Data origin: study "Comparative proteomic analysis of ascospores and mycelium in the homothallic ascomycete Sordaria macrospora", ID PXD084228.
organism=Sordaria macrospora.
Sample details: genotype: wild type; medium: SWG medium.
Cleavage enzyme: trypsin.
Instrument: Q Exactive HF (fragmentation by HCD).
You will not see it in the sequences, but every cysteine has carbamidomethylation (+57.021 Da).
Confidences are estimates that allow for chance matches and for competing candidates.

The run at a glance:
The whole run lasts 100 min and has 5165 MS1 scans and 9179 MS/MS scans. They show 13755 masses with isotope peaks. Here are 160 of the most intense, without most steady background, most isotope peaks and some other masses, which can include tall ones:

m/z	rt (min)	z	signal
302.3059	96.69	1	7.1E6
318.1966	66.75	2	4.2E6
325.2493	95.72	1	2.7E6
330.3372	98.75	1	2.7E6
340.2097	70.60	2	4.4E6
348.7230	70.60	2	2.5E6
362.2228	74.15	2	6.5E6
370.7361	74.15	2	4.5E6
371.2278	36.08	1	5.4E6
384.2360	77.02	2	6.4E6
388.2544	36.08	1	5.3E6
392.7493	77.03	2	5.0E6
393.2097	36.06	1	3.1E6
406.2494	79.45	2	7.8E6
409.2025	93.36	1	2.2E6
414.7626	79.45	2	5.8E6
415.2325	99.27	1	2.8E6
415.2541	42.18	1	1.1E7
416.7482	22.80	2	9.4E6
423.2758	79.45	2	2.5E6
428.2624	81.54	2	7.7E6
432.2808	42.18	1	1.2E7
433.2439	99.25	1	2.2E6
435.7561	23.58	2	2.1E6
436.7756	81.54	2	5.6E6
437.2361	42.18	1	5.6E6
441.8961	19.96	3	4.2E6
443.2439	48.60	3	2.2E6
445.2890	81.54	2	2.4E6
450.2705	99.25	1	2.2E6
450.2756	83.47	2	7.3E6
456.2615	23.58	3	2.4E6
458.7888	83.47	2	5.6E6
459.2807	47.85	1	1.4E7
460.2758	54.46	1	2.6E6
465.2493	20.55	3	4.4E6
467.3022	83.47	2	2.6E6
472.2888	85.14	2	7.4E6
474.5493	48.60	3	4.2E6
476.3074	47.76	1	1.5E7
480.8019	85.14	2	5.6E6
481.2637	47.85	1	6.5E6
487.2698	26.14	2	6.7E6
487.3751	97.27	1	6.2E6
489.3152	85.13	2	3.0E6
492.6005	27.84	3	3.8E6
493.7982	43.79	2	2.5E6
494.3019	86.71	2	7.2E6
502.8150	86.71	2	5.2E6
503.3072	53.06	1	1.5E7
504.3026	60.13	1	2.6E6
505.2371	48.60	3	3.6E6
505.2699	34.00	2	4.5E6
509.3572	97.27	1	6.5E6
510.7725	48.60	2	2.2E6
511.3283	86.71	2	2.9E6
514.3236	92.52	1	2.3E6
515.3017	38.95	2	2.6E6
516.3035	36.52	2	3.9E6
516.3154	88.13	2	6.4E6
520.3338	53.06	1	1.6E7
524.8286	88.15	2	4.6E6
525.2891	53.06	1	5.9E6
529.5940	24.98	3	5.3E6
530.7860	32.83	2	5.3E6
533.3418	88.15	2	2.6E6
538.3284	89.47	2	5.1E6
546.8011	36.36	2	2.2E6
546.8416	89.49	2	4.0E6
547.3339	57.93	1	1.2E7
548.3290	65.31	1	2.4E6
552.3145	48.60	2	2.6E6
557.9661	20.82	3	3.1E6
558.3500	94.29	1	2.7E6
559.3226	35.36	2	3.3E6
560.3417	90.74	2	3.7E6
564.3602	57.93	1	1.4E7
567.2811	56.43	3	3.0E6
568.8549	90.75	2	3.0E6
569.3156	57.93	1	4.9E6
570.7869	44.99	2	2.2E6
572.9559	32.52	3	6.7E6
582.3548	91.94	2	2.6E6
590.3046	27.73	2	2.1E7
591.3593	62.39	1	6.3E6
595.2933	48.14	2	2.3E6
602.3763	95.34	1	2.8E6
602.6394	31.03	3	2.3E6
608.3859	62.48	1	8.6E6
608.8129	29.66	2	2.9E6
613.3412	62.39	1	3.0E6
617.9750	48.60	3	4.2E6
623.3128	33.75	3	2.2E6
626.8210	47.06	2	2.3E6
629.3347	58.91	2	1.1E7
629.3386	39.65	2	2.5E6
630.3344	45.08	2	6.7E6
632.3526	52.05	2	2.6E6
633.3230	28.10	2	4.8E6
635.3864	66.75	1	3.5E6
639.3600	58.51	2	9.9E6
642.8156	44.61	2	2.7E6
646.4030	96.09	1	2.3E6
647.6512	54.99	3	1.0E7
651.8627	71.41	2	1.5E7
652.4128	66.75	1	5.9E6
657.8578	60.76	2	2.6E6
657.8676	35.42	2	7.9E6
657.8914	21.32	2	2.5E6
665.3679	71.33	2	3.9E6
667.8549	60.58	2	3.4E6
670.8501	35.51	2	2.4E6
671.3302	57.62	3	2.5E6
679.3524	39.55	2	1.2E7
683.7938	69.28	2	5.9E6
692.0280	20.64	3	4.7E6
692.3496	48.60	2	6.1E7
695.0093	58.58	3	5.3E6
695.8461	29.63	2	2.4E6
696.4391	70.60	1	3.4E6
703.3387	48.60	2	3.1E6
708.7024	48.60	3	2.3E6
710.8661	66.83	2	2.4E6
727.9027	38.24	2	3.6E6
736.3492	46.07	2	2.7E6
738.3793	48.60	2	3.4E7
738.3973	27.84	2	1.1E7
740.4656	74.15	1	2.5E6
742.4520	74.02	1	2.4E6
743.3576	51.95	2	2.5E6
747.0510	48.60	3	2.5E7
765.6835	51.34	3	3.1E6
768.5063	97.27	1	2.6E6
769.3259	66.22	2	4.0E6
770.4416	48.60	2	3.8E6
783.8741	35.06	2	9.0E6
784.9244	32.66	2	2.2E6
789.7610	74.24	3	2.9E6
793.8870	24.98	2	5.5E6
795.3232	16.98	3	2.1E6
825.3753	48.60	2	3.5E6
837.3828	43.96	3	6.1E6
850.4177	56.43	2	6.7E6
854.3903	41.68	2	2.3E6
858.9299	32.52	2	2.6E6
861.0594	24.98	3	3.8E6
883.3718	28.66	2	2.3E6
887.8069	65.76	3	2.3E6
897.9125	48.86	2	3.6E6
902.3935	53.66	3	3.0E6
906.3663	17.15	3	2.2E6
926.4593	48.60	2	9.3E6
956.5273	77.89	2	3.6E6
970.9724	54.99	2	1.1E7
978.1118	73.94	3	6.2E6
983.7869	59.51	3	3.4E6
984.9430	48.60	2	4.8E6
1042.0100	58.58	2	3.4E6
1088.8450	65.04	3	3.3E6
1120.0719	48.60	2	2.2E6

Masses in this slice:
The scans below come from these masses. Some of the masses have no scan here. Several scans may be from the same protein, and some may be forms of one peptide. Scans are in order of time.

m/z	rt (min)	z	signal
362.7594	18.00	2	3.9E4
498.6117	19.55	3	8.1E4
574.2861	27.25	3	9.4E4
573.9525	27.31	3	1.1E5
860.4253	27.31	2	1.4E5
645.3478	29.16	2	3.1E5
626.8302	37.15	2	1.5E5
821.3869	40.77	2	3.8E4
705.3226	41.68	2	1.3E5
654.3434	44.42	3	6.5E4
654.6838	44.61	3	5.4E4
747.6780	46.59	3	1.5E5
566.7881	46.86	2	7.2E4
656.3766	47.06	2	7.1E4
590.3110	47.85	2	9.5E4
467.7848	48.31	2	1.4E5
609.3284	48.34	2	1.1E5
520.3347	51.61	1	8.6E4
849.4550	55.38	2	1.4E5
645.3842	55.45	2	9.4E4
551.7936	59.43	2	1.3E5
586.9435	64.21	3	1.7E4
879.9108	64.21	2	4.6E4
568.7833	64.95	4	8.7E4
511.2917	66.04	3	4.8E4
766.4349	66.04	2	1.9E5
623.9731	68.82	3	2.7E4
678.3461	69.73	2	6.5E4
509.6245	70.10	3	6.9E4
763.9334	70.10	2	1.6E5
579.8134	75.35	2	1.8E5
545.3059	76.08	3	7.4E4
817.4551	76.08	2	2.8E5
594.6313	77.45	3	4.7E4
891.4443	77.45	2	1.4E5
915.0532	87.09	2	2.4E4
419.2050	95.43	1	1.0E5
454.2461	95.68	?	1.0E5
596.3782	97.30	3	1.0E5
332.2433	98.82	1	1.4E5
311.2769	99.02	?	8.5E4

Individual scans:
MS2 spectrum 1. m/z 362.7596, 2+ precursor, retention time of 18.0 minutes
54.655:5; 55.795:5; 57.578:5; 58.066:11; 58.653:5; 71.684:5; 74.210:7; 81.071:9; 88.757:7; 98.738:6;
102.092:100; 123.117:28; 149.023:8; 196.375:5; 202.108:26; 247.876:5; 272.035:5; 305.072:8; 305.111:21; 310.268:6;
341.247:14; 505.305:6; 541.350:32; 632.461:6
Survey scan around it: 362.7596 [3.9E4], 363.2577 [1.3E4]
Peaks accounted for: none
Hits: no confident match

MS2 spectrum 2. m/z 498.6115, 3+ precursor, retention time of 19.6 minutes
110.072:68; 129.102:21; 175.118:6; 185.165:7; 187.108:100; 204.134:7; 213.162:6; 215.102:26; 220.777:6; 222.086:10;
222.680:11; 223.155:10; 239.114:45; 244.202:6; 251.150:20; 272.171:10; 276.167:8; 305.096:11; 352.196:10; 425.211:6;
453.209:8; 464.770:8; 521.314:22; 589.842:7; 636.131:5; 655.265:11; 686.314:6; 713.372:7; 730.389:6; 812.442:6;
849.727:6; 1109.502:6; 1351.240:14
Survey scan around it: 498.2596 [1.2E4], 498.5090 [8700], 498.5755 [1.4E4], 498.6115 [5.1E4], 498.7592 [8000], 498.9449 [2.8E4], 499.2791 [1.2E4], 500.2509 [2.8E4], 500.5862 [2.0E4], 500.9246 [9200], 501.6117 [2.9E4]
Peaks accounted for:
110.072  Imm-H
175.118  y1
185.165  internal LV-CO
187.108  a2
213.162  internal LV
215.102  b2
223.155  internal HL-CO
239.114  internal TH
251.150  internal HL
272.171  y2
352.196  internal THL
425.211  a4
453.209  b4
464.770  y8^2
521.314  y9^2
589.842  y10^2
713.372  y6-NH3
730.389  y6
812.442  y7-NH3
Hits:
  DVTHLVVSSQRPR [confident]
From: RNA polymerase II subunit A C-terminal domain phosphatase (SMACR_08633, A0A8S8ZGJ3)

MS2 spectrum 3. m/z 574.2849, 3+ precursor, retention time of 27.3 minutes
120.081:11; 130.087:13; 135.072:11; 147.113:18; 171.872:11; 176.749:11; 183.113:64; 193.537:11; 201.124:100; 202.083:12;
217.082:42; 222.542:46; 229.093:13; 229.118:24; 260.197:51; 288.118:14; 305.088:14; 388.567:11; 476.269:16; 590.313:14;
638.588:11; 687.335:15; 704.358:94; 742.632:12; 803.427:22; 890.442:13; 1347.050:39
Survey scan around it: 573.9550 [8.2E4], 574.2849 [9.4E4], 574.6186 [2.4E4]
Peaks accounted for:
130.087  y1-NH3
147.113  y1
201.124  a2
202.083  internal SN
217.082  internal SE
229.093  internal NN
229.118  b2
260.197  y2
288.118  internal SEA
476.269  y4
590.313  y5
687.335  y6-NH3
704.358  y6
803.427  y7
Hits:
  EVLSEASNSVNNTDLK isolated at M+1 [probable]
From: RNA helicase (SMACR_04342, A0A8S9A3V3)

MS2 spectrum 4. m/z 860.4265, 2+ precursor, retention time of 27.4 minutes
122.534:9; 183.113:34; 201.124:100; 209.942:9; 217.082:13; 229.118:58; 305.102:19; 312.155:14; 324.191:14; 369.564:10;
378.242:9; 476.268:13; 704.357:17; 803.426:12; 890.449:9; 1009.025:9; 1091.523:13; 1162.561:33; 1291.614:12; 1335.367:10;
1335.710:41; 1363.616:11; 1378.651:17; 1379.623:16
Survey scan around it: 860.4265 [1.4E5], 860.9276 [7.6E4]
Peaks accounted for:
201.124  a2
217.082  internal SE
229.118  b2
324.191  b3-H2O
476.268  y4
704.357  y6
803.426  y7
890.449  y8
1091.523  y10
1162.561  y11
1291.614  y12
1378.651  y13
Hits:
  EVLSEASNSVNNTDLK [confident]
From: RNA helicase (SMACR_04342, A0A8S9A3V3)

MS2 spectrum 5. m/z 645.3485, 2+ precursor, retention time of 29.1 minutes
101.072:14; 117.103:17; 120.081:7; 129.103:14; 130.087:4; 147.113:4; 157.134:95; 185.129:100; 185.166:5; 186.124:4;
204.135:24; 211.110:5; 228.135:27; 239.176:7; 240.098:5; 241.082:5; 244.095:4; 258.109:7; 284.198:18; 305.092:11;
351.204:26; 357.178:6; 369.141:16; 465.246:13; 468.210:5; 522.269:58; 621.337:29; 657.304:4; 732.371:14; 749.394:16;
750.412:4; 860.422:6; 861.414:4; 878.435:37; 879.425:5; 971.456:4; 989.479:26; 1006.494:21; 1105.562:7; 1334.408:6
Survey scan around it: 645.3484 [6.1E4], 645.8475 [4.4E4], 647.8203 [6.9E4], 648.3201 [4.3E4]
Peaks accounted for:
101.072  Imm-Q
120.081  Imm-F
129.103  y1-H2O
130.087  y1-NH3
147.113  y1
157.134  a2
185.129  b2
186.124  y2-H2O
204.135  y2
228.135  internal VQ
240.098  internal QE-H2O
258.109  internal QE
284.198  b3
351.204  y3
357.178  internal VQE
465.246  y4
522.269  y5
621.337  y6
732.371  y7-NH3
749.394  y7
750.412  b7-H2O
860.422  y8-H2O
861.414  y8-NH3
878.435  y8
989.479  y9-NH3
1006.494  y9
1105.562  y10
Hits:
  ALVQEQVGNFGK [confident]
From: RNA helicase (SMACR_04342, A0A8S9A3V3)

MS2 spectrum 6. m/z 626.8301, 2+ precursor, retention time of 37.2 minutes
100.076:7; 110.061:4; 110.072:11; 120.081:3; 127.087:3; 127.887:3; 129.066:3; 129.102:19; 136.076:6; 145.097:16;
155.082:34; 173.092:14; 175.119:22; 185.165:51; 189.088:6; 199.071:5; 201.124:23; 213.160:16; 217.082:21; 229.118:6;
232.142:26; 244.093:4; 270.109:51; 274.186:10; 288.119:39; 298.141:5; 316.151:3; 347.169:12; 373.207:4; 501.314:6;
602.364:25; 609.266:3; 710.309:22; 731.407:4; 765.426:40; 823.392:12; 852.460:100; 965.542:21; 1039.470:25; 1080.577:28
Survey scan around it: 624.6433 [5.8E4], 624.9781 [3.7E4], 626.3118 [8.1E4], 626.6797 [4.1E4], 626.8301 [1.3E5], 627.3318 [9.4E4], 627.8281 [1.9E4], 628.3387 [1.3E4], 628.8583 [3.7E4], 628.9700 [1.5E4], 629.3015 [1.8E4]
Peaks accounted for:
136.076  Imm-Y
145.097  a2
155.082  b2-H2O
173.092  b2
175.119  y1
185.165  internal LV-CO
189.088  internal TD-CO
199.071  internal TD-H2O
201.124  internal LS
213.160  internal LV
217.082  internal TD
229.118  internal DL
270.109  b3-H2O
274.186  y2
288.119  b3
298.141  internal DLS-H2O
316.151  internal DLS
501.314  y4
602.364  y5
765.426  y6
852.460  y7
965.542  y8
1080.577  y9
Hits:
  ATDLSYTNLVR [confident]
From: RNA helicase (SMACR_04342, A0A8S9A3V3)

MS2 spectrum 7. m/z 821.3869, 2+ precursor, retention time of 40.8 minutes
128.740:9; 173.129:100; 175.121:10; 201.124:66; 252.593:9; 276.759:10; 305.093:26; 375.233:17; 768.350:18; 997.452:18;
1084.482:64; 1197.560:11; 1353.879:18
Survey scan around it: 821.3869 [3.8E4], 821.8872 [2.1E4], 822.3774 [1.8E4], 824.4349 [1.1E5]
Peaks accounted for:
173.129  a2
175.121  y1
201.124  b2
375.233  y3
768.350  y6
997.452  y8
1084.482  y9
1197.560  y10
Hits:
  SLEDLSTQYDDTVR [confident]
From: DNA-directed RNA polymerase subunit (SMACR_06162, A0A8S8ZRC5)

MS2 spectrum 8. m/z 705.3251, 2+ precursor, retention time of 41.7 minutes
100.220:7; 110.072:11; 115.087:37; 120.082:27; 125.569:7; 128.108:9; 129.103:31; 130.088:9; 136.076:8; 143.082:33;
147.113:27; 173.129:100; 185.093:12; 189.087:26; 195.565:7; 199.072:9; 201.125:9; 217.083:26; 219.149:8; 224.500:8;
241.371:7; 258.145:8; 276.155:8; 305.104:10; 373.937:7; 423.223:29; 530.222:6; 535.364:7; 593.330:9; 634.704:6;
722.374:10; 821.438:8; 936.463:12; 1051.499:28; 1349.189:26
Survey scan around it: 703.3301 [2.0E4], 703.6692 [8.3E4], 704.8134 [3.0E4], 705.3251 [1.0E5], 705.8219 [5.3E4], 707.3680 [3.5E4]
Peaks accounted for:
115.087  a2
120.082  Imm-F
129.103  y1-H2O
130.088  y1-NH3
143.082  b2
147.113  y1
189.087  internal SE-CO
199.072  internal SE-H2O
217.083  internal SE
258.145  y2-H2O
276.155  y2
423.223  y3
593.330  y5
722.374  y6
821.438  y7
936.463  y8
1051.499  y9
Hits:
  AASEDDVEGLFEK [confident]
From: U4/U6 snRNA-associated-splicing factor PRP24 (SMACR_05857, A0A8S8ZFR6)

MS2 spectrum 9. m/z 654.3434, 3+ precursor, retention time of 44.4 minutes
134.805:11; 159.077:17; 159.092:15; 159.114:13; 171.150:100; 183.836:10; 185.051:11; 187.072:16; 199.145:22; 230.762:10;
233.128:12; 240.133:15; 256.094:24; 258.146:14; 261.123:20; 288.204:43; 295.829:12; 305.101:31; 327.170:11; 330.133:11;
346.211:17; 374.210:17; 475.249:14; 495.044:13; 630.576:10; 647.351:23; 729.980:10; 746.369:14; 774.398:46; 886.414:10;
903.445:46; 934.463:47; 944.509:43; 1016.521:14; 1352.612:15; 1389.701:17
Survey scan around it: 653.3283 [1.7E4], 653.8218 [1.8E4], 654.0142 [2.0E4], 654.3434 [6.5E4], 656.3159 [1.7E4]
Peaks accounted for:
159.077  internal EG-CO
171.150  a2
187.072  internal EG
199.145  b2
233.128  internal PY-CO
258.146  y2-NH3
261.123  internal PY
346.211  y3
374.210  internal PYL
475.249  y4
774.398  y7
886.414  y8-NH3
903.445  y8
944.509  b8
1016.521  y9
1389.701  y12
Hits:
  VVDEKPYLIEGLEEAQK isolated at M+1 [probable]
From: RNA polymerase II subunit A C-terminal domain phosphatase (SMACR_08633, A0A8S8ZGJ3)

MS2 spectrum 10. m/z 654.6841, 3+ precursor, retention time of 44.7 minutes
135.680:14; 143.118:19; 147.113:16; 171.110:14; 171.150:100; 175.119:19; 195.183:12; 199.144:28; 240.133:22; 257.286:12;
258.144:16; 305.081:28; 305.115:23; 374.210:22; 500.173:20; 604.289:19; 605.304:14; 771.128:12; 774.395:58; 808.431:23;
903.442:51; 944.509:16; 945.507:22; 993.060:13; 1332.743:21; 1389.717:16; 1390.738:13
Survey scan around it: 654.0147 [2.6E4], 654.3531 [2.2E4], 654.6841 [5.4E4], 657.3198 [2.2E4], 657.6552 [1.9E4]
Peaks accounted for:
143.118  internal GL-CO
147.113  y1
171.110  internal GL
171.150  a2
199.144  b2
258.144  y2-NH3
604.289  y5
774.395  y7
903.442  y8
944.509  b8
945.507  b8 13C
1389.717  y12
Hits:
  VVDEKPYLIEGLEEAQK isolated at M+2 [probable]
From: RNA polymerase II subunit A C-terminal domain phosphatase (SMACR_08633, A0A8S8ZGJ3)

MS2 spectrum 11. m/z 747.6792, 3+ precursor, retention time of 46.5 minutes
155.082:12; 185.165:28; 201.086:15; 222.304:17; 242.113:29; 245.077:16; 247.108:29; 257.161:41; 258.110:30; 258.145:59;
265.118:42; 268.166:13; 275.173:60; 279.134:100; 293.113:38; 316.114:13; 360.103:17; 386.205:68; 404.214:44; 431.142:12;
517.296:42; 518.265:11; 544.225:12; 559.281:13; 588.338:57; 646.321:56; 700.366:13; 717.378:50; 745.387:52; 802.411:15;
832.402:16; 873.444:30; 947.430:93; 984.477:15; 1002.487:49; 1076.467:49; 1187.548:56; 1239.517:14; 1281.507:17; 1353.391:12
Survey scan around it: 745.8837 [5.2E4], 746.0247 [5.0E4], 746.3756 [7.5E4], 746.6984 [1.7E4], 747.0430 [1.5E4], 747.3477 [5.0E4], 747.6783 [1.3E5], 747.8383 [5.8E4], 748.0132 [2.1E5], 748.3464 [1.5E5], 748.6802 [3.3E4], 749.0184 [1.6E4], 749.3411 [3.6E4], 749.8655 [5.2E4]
Peaks accounted for:
155.082  internal PG
201.086  internal AE
242.113  b3
245.077  internal ED
257.161  y2-H2O
258.110  internal EQ
258.145  y2-NH3
265.118  internal EY-CO
268.166  internal PGL
275.173  y2
293.113  internal EY
316.114  internal DEA
360.103  internal EDD
386.205  y3-H2O
404.214  y3
431.142  internal DDEA
517.296  y4
518.265  b5
588.338  y5
646.321  b6
717.378  y6
745.387  b7
802.411  b8
832.402  y7
873.444  b9
947.430  y8
984.477  b10-H2O
1002.487  b10
1076.467  y9
Hits:
  SPGLYQVGAEYEDDEALEQK [confident]
From: RNA helicase (SMACR_04342, A0A8S9A3V3)

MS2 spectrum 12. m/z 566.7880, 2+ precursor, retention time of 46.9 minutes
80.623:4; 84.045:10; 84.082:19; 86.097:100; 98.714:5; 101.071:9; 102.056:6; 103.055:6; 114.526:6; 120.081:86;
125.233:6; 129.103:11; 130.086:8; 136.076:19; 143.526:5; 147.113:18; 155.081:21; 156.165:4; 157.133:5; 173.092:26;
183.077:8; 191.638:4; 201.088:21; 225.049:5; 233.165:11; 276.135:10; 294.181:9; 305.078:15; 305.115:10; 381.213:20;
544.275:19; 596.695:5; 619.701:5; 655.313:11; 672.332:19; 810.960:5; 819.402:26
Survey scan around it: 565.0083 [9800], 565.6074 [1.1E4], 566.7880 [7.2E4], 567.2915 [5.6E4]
Peaks accounted for:
84.045  Imm-E-H2O
84.082  Imm-K-NH3
86.097  Imm-L/I
101.071  Imm-Q
102.056  a1
120.081  Imm-F
129.103  y1-H2O
130.086  y1-NH3
136.076  Imm-Y
147.113  y1
173.092  a2
183.077  b2-H2O
201.088  b2
276.135  internal FQ
294.181  y2
381.213  y3
544.275  y4
655.313  y5-NH3
672.332  y5
819.402  y6
Hits:
  EALFQYSFK [confident]
From: RNA polymerase II subunit A C-terminal domain phosphatase (SMACR_08633, A0A8S8ZGJ3)

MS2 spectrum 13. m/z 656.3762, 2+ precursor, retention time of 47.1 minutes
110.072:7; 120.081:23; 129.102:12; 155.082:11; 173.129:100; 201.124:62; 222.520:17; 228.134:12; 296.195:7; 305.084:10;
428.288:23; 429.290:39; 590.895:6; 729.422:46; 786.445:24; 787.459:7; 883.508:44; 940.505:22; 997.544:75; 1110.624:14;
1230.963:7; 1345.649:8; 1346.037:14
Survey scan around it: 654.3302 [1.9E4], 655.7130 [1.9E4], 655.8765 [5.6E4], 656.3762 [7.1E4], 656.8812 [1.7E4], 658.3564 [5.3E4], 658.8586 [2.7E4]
Peaks accounted for:
155.082  internal GP
173.129  a2
201.124  b2
228.134  internal LGG
296.195  b3-H2O
729.422  y7
786.445  y8
883.508  y9
940.505  y10
997.544  y11
1110.624  y12
Hits:
  SLLGGPGPGLSSLR isolated at M+1 [probable]
From: RNA polymerase II subunit A C-terminal domain phosphatase (SMACR_08633, A0A8S8ZGJ3)

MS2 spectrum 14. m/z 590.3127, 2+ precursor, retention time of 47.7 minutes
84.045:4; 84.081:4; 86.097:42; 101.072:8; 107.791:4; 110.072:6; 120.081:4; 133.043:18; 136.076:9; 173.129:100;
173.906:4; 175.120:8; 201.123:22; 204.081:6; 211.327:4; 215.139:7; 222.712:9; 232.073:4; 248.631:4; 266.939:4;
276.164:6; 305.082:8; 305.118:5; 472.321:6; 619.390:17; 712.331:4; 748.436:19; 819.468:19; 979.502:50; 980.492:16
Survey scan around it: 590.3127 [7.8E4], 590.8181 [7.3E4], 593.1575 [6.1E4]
Peaks accounted for:
84.045  Imm-E-H2O
86.097  Imm-L/I
120.081  Imm-F
133.043  Imm-C(cam)
173.129  a2
175.120  y1
201.123  b2
204.081  internal CA-CO
232.073  internal CA
472.321  y4
619.390  y5
748.436  y6
819.468  y7
979.502  y8
Hits:
  TVCAEFALLR [confident]
From: RNA helicase (SMACR_04342, A0A8S9A3V3)

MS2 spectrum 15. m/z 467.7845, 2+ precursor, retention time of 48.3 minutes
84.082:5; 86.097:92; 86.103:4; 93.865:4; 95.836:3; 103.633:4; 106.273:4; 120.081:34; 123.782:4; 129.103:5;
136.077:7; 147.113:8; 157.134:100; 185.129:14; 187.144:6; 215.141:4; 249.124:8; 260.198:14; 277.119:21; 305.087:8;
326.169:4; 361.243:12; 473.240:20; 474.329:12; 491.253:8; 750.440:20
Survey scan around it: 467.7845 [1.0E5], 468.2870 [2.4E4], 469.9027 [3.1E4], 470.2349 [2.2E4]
Peaks accounted for:
84.082  Imm-K-NH3
86.097  Imm-L/I
120.081  Imm-F
129.103  y1-H2O
147.113  y1
157.134  a2
185.129  b2
187.144  internal IT-CO
215.141  internal IT
249.124  internal FE-CO
260.198  y2
277.119  internal FE
361.243  y3
474.329  y4
491.253  internal FEIT
750.440  y6
Hits:
  AIFEITIK [confident]
From: RNA helicase (SMACR_04342, A0A8S9A3V3)

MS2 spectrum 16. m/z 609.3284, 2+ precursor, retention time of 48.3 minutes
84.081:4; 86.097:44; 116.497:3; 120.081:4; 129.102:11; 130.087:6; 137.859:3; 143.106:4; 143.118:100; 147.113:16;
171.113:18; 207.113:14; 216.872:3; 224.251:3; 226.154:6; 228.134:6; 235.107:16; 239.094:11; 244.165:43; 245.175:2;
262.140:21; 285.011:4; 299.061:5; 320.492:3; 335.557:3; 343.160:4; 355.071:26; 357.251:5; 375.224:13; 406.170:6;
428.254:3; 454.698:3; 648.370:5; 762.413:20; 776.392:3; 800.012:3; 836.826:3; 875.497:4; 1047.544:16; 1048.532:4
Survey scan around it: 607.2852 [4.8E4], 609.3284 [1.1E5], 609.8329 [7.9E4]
Peaks accounted for:
84.081  Imm-K-NH3
86.097  Imm-L/I
120.081  Imm-F
129.102  y1-H2O
130.087  y1-NH3
143.118  a2
147.113  y1
171.113  b2
226.154  y2-H2O
228.134  b3
244.165  y2
343.160  b4
357.251  y3
406.170  internal NSGF
648.370  y6
762.413  y7
875.497  y8
1047.544  y10
Hits:
  GIGDINSGFLPK [confident]
From: RNA polymerase II subunit A C-terminal domain phosphatase (SMACR_08633, A0A8S8ZGJ3)

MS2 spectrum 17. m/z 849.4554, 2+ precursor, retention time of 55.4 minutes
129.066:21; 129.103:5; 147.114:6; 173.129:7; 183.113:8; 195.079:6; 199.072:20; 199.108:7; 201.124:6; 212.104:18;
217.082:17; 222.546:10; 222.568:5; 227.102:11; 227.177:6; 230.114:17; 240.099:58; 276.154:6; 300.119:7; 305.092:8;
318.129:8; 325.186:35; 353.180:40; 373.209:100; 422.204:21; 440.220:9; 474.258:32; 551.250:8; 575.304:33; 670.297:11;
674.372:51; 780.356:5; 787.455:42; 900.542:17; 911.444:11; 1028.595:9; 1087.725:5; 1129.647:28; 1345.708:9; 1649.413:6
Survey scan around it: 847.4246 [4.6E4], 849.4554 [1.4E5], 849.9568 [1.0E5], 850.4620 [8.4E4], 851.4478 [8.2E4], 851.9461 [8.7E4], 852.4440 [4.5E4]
Peaks accounted for:
129.103  y1-H2O
147.114  y1
173.129  internal IS-CO
183.113  internal IS-H2O
199.072  internal SE-H2O
199.108  internal TP
201.124  internal IS
212.104  a2
217.082  internal SE
227.102  internal PE
227.177  internal II
230.114  internal TQ
240.099  b2
276.154  y2
300.119  internal SET-H2O
318.129  internal SET
325.186  a3
353.180  b3
373.209  y3
422.204  b4-H2O
440.220  b4
474.258  y4
551.250  b5-H2O
575.304  y5
670.297  b6
674.372  y6
780.356  b7-H2O
787.455  y7
900.542  y8
911.444  b8
1028.595  y9
1129.647  y10
1345.708  y12
Hits:
  [Gln->pyro-Glu]-QQISETQIIVTTPEK [confident]
From: RNA helicase (SMACR_04342, A0A8S9A3V3)

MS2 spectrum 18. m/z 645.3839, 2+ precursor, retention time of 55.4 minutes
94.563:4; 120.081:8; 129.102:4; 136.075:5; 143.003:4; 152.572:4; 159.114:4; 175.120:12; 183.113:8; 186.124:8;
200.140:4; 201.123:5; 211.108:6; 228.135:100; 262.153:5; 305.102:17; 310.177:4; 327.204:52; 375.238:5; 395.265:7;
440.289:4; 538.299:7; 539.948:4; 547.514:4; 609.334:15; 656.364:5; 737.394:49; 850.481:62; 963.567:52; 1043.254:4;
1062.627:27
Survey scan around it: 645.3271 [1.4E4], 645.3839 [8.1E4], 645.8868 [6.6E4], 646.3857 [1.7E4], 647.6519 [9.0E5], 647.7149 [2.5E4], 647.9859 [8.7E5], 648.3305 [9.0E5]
Peaks accounted for:
136.075  Imm-Y
175.120  y1
183.113  internal IS-H2O
200.140  a2
201.123  internal IS
211.108  b2-NH3
228.135  b2
262.153  y2
310.177  b3-NH3
327.204  b3
375.238  y3
440.289  b4
538.299  y4
609.334  y5
737.394  y6
850.481  y7
963.567  y8
1062.627  y9
Hits:
  INVLLQAYISR [confident]
From: RNA helicase (SMACR_04342, A0A8S9A3V3)

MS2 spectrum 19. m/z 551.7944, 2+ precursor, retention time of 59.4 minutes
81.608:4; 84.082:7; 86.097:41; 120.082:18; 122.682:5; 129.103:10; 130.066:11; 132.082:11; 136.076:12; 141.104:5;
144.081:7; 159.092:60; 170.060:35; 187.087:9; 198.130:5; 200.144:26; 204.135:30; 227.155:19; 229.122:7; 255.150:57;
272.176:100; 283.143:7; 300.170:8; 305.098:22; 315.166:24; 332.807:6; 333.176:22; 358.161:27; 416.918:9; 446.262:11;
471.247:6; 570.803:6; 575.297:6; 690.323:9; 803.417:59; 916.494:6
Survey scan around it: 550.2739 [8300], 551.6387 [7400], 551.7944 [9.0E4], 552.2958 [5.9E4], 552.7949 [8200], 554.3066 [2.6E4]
Peaks accounted for:
84.082  Imm-K-NH3
86.097  Imm-L/I
129.103  y1-H2O
159.092  Imm-W
204.135  y2
272.176  a2
300.170  b2
315.166  y3-H2O
333.176  y3
358.161  internal LDE
446.262  y4
471.247  internal ILDE
575.297  y5
690.323  y6
803.417  y7
916.494  y8
Hits:
  WILDELEGK [confident]
From: RNA helicase (SMACR_04342, A0A8S9A3V3)

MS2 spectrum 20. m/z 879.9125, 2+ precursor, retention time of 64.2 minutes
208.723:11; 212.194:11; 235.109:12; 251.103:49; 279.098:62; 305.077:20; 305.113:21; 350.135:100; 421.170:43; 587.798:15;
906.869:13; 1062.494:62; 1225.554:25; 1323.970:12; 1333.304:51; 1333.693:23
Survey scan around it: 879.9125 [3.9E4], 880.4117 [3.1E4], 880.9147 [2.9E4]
Peaks accounted for:
235.109  internal YA
251.103  a2
279.098  b2
350.135  b3
421.170  b4
1062.494  y8
1225.554  y9
Hits:
  DYAALYPDWQQFNK [probable]
From: RNA helicase (SMACR_04342, A0A8S9A3V3)

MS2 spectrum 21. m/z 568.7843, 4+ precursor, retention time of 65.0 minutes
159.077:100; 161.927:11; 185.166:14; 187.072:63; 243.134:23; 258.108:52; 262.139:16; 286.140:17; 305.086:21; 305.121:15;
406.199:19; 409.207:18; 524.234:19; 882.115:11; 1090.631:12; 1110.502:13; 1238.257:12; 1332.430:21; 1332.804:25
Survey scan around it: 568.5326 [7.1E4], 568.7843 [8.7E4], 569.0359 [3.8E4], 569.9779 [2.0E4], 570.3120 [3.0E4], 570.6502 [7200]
Peaks accounted for:
159.077  b2
258.108  internal AAD
262.139  y2
286.140  internal DAV
406.199  internal LEY
409.207  y3
524.234  y4
1110.502  y9
Hits:
  SAADAVLEYLKDDDLKDFDK isolated at M+1 [probable]
From: RNA helicase (SMACR_04342, A0A8S9A3V3)

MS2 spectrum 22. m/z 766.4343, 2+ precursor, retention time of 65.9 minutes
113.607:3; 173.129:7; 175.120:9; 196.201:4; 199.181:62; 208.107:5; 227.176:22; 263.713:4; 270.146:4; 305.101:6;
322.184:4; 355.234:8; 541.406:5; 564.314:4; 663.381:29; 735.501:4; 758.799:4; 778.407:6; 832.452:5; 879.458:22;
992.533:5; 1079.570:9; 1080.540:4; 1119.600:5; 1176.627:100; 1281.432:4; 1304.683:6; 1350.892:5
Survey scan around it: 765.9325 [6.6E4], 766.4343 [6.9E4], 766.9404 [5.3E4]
Peaks accounted for:
175.120  y1
199.181  a2
227.176  b2
322.184  y2
355.234  b3
564.314  y4
663.381  y5
778.407  y6
879.458  y7
992.533  y8
1079.570  y9
1176.627  y10
1304.683  y11
Hits:
  LIQPSITDVELFR isolated at M+1 [confident]
From: RNA helicase (SMACR_04342, A0A8S9A3V3)

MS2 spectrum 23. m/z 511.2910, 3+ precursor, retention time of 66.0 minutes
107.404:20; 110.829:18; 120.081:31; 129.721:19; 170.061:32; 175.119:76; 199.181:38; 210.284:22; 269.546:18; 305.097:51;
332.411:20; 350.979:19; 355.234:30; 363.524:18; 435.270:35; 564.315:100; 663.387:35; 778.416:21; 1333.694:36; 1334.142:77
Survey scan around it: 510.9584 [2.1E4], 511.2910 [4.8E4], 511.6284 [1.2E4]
Peaks accounted for:
120.081  Imm-F
175.119  y1
199.181  a2
355.234  b3
435.270  y3
564.315  y4
663.387  y5
778.416  y6
Hits:
  LIQPSITDVELFR isolated at M+1 [confident]
From: RNA helicase (SMACR_04342, A0A8S9A3V3)

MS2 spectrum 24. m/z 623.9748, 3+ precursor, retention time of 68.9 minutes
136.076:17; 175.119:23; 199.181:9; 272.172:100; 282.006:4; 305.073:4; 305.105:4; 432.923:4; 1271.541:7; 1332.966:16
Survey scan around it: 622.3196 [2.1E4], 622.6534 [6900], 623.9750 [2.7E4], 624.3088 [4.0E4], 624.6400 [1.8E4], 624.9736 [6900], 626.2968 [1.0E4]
Peaks accounted for:
136.076  Imm-Y
175.119  y1
272.172  y2
1271.541  b13
Hits:
  M[Oxidation]YGDIYGGRAGGGARVPR isolated at M+1 [possible]
From: UFD1 protein (SMACR_04187, A0A8S8ZMT4), if the peptide is right

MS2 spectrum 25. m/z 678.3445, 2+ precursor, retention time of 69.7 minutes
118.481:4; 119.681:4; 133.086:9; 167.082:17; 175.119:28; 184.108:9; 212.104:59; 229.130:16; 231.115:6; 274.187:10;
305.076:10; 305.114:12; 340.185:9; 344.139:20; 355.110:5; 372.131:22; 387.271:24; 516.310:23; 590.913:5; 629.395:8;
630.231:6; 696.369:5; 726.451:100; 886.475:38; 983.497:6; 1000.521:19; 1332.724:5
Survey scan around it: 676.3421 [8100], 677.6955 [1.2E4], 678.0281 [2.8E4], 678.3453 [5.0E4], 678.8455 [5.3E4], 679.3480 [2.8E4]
Peaks accounted for:
175.119  y1
184.108  internal PN-CO
212.104  internal PN
231.115  a2
274.187  y2
340.185  internal PIE
372.131  internal PNC
387.271  y3
516.310  y4
629.395  y5
630.231  b5
726.451  y6
886.475  y7
983.497  y8-NH3
1000.521  y8
Hits:
  [Gln->pyro-Glu]-QFPNCPIEIVR [confident]
From: RNA helicase (SMACR_04342, A0A8S9A3V3)

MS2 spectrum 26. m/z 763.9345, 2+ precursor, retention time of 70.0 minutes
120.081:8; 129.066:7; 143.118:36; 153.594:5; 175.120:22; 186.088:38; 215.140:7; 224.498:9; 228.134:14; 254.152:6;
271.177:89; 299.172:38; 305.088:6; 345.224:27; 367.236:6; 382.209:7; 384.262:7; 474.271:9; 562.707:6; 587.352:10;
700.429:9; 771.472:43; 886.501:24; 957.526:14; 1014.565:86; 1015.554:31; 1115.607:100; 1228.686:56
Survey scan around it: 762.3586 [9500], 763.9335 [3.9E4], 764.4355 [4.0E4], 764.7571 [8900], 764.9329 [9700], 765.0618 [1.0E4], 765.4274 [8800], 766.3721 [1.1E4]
Peaks accounted for:
129.066  b2
175.120  y1
186.088  b3
215.140  internal LT
228.134  internal GGI
271.177  y2-NH3
299.172  b4
345.224  y3
474.271  y4
587.352  y5
700.429  y6
771.472  y7
886.501  y8
957.526  y9
1014.565  y10
1115.607  y11
1228.686  y12
Hits:
  AGGILTGADALIEGLR [confident]
From: RNA helicase (SMACR_04342, A0A8S9A3V3)

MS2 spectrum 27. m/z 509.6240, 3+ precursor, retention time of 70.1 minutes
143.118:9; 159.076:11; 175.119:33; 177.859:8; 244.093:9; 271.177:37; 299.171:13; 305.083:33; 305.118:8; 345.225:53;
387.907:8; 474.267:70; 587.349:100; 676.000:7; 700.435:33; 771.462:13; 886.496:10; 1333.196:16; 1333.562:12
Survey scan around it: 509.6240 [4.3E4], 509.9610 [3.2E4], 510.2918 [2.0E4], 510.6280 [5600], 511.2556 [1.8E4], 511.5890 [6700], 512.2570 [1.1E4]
Same neutral mass as scan 26, in a different charge state and at about the same time. Recurring here: that scan's b4, y1, y3, y4, y5, y6, y7 and y8.
Peaks accounted for:
159.076  internal TG
175.119  y1
244.093  internal GAD
271.177  y2-NH3
299.171  b4
345.225  y3
474.267  y4
587.349  y5
700.435  y6
771.462  y7
886.496  y8
Hits:
  AGGILTGADALIEGLR [confident]
From: RNA helicase (SMACR_04342, A0A8S9A3V3)

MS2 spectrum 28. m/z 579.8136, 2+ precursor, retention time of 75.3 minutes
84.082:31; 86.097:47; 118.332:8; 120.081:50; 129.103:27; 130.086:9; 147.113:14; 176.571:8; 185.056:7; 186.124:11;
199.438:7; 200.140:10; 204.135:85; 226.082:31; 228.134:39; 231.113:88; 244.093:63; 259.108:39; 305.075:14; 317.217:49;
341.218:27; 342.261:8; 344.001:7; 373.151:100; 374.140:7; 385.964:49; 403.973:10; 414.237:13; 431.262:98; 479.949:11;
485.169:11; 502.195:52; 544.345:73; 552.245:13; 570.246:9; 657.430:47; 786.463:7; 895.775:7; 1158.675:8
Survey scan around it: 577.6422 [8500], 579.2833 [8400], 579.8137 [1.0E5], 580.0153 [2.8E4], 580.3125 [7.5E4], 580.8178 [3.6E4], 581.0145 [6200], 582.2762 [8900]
Peaks accounted for:
84.082  Imm-K-NH3
86.097  Imm-L/I
120.081  Imm-F
129.103  y1-H2O
130.086  y1-NH3
147.113  y1
186.124  y2-H2O
200.140  internal IN-CO
204.135  y2
226.082  internal NE-H2O
228.134  internal IN
231.113  a2
244.093  internal NE
259.108  b2
317.217  y3
341.218  internal LIN
373.151  b3
414.237  y4-NH3
431.262  y4
485.169  b4-NH3
502.195  b4
544.345  y5
657.430  y6
Hits:
  [Gln->pyro-Glu]-QFNELINLGK [confident]
From: RNA helicase (SMACR_04342, A0A8S9A3V3)

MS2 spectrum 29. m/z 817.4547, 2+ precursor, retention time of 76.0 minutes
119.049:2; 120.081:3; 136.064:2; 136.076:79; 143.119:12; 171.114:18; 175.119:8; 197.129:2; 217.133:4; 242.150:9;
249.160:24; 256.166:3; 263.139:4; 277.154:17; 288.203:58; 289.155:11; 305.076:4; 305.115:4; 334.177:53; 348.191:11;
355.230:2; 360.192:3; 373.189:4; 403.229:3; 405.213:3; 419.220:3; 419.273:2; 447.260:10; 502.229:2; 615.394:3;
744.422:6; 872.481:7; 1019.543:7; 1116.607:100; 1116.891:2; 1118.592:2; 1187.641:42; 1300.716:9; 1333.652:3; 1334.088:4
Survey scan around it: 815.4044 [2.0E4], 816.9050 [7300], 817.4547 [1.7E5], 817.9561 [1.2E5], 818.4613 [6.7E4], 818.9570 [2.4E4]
Peaks accounted for:
120.081  Imm-F
136.076  Imm-Y
143.119  a2
171.114  b2
175.119  y1
249.160  internal YI-CO
263.139  internal VY
277.154  internal YI
288.203  y2
334.177  b3
348.191  internal YIA
373.189  internal PFQ
403.229  y3
447.260  b4
502.229  internal PFQE
744.422  y6
872.481  y7
1019.543  y8
1116.607  y9
1187.641  y10
1300.716  y11
Hits:
  AVYIAPFQELVDLR [confident]
From: RNA helicase (SMACR_04342, A0A8S9A3V3)

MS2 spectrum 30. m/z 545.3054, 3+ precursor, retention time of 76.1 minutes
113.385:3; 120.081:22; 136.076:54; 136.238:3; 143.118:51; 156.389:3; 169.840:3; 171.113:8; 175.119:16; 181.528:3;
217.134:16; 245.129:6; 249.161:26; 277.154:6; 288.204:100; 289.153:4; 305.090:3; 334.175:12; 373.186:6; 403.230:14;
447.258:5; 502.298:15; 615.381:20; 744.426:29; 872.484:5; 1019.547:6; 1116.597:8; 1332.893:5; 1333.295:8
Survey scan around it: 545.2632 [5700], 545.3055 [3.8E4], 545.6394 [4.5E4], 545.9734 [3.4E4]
Same neutral mass as scan 29, in a different charge state and at about the same time. The peaks in common include that scan's b4, y1, y2, y3, y6, y7, y8 and y9.
Peaks accounted for:
120.081  Imm-F
136.076  Imm-Y
143.118  a2
171.113  b2
175.119  y1
217.134  internal PF-CO
245.129  internal PF
249.161  internal YI-CO
277.154  internal YI
288.204  y2
334.175  b3
373.186  internal PFQ
403.230  y3
447.258  b4
502.298  y4
615.381  y5
744.426  y6
872.484  y7
1019.547  y8
1116.597  y9
Hits:
  AVYIAPFQELVDLR [confident]
From: RNA helicase (SMACR_04342, A0A8S9A3V3)

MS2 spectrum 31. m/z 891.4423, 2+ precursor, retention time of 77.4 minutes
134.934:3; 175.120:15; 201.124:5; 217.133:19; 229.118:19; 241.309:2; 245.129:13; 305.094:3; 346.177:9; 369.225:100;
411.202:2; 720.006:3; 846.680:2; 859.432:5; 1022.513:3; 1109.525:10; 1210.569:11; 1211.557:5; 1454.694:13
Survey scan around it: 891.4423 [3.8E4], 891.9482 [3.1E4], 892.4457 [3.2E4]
Peaks accounted for:
175.120  y1
201.124  a2
217.133  internal PF-CO
229.118  b2
245.129  internal PF
346.177  internal PFT
369.225  y3
859.432  y7
1109.525  y9
1210.569  y10
1454.694  y12
Hits:
  IDVPFTSYFDLDPPR [confident]
From: RNA helicase (SMACR_04342, A0A8S9A3V3)

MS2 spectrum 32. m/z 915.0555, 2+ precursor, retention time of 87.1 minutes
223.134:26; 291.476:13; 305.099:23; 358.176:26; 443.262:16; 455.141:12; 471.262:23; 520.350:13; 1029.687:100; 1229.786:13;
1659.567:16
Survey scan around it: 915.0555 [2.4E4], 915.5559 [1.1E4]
Peaks accounted for:
358.176  b3
443.262  a4
471.262  b4
520.350  internal PPVLI
1029.687  y9
1229.786  y11
Hits:
  [Gln->pyro-Glu]-QVFIESLPPVLILHLK [probable]
From: ubiquitinyl hydrolase 1 (SMACR_12609, A0A8S8ZXM1)

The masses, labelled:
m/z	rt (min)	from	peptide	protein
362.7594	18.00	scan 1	not assigned	-
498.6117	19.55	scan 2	DVTHLVVSSQRPR	RNA polymerase II subunit A C-terminal domain phosphatase (A0A8S8ZGJ3)
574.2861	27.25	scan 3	EVLSEASNSVNNTDLK isolated at M+1	RNA helicase (A0A8S9A3V3)
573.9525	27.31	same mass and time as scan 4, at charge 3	EVLSEASNSVNNTDLK	RNA helicase (A0A8S9A3V3)
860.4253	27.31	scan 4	EVLSEASNSVNNTDLK	RNA helicase (A0A8S9A3V3)
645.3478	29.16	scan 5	ALVQEQVGNFGK	RNA helicase (A0A8S9A3V3)
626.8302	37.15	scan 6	ATDLSYTNLVR	RNA helicase (A0A8S9A3V3)
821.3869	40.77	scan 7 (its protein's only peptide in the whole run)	SLEDLSTQYDDTVR	DNA-directed RNA polymerase subunit (A0A8S8ZRC5) (rests on one peptide)
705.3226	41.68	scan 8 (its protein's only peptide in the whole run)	AASEDDVEGLFEK	U4/U6 snRNA-associated-splicing factor PRP24 (A0A8S8ZFR6) (rests on one peptide)
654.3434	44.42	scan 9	VVDEKPYLIEGLEEAQK isolated at M+1	RNA polymerase II subunit A C-terminal domain phosphatase (A0A8S8ZGJ3)
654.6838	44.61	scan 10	VVDEKPYLIEGLEEAQK isolated at M+2	RNA polymerase II subunit A C-terminal domain phosphatase (A0A8S8ZGJ3)
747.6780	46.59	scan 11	SPGLYQVGAEYEDDEALEQK	RNA helicase (A0A8S9A3V3)
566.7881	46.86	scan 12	EALFQYSFK	RNA polymerase II subunit A C-terminal domain phosphatase (A0A8S8ZGJ3)
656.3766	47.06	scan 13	SLLGGPGPGLSSLR isolated at M+1	RNA polymerase II subunit A C-terminal domain phosphatase (A0A8S8ZGJ3)
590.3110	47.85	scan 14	TVCAEFALLR	RNA helicase (A0A8S9A3V3)
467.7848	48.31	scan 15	AIFEITIK	RNA helicase (A0A8S9A3V3)
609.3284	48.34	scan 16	GIGDINSGFLPK	RNA polymerase II subunit A C-terminal domain phosphatase (A0A8S8ZGJ3)
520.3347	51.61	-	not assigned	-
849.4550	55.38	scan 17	[Gln->pyro-Glu]-QQISETQIIVTTPEK	RNA helicase (A0A8S9A3V3)
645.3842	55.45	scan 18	INVLLQAYISR	RNA helicase (A0A8S9A3V3)
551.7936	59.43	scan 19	WILDELEGK	RNA helicase (A0A8S9A3V3)
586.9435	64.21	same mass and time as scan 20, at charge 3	DYAALYPDWQQFNK	RNA helicase (A0A8S9A3V3)
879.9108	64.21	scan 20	DYAALYPDWQQFNK	RNA helicase (A0A8S9A3V3)
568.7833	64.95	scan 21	SAADAVLEYLKDDDLKDFDK isolated at M+1	RNA helicase (A0A8S9A3V3)
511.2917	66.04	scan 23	LIQPSITDVELFR isolated at M+1	RNA helicase (A0A8S9A3V3)
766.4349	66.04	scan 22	LIQPSITDVELFR isolated at M+1	RNA helicase (A0A8S9A3V3)
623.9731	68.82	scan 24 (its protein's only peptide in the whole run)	M[Oxidation]YGDIYGGRAGGGARVPR isolated at M+1 (uncertain)	UFD1 protein (A0A8S8ZMT4), if the peptide is right (rests on one peptide)
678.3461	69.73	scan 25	[Gln->pyro-Glu]-QFPNCPIEIVR	RNA helicase (A0A8S9A3V3)
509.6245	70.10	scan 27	AGGILTGADALIEGLR	RNA helicase (A0A8S9A3V3)
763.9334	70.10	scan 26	AGGILTGADALIEGLR	RNA helicase (A0A8S9A3V3)
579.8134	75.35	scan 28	[Gln->pyro-Glu]-QFNELINLGK	RNA helicase (A0A8S9A3V3)
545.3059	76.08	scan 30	AVYIAPFQELVDLR	RNA helicase (A0A8S9A3V3)
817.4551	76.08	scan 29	AVYIAPFQELVDLR	RNA helicase (A0A8S9A3V3)
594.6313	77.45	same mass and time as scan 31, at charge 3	IDVPFTSYFDLDPPR	RNA helicase (A0A8S9A3V3)
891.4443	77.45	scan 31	IDVPFTSYFDLDPPR	RNA helicase (A0A8S9A3V3)
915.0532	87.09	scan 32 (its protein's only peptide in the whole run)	[Gln->pyro-Glu]-QVFIESLPPVLILHLK	ubiquitinyl hydrolase 1 (A0A8S8ZXM1) (rests on one peptide)
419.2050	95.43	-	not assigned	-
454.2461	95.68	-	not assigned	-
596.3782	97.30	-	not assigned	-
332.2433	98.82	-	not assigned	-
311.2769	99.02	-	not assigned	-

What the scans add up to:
- Scans 2, 9, 10, 12, 13 and 16: 5 peptides of RNA polymerase II subunit A C-terminal domain phosphatase (SMACR_08633, A0A8S8ZGJ3). These scans cover residues 32-40, 321-332, 525-537, 568-584 and 769-782 of its 878 residues.
- Scans 3, 4, 5, 6, 11, 14, 15, 17, 18, 19, 20, 21, 22, 23, 25, 26, 27, 28, 29, 30 and 31: 17 peptides of RNA helicase (SMACR_04342, A0A8S9A3V3). These scans cover residues 99-114, 147-166, 182-191, 406-414, 596-607, 628-642, 650-660, 812-827, 984-1003, 1055-1067, 1110-1120, 1145-1152, 1182-1192, 1197-1211, 1370-1383, 1410-1419 and 1429-1442 of its 2209 residues.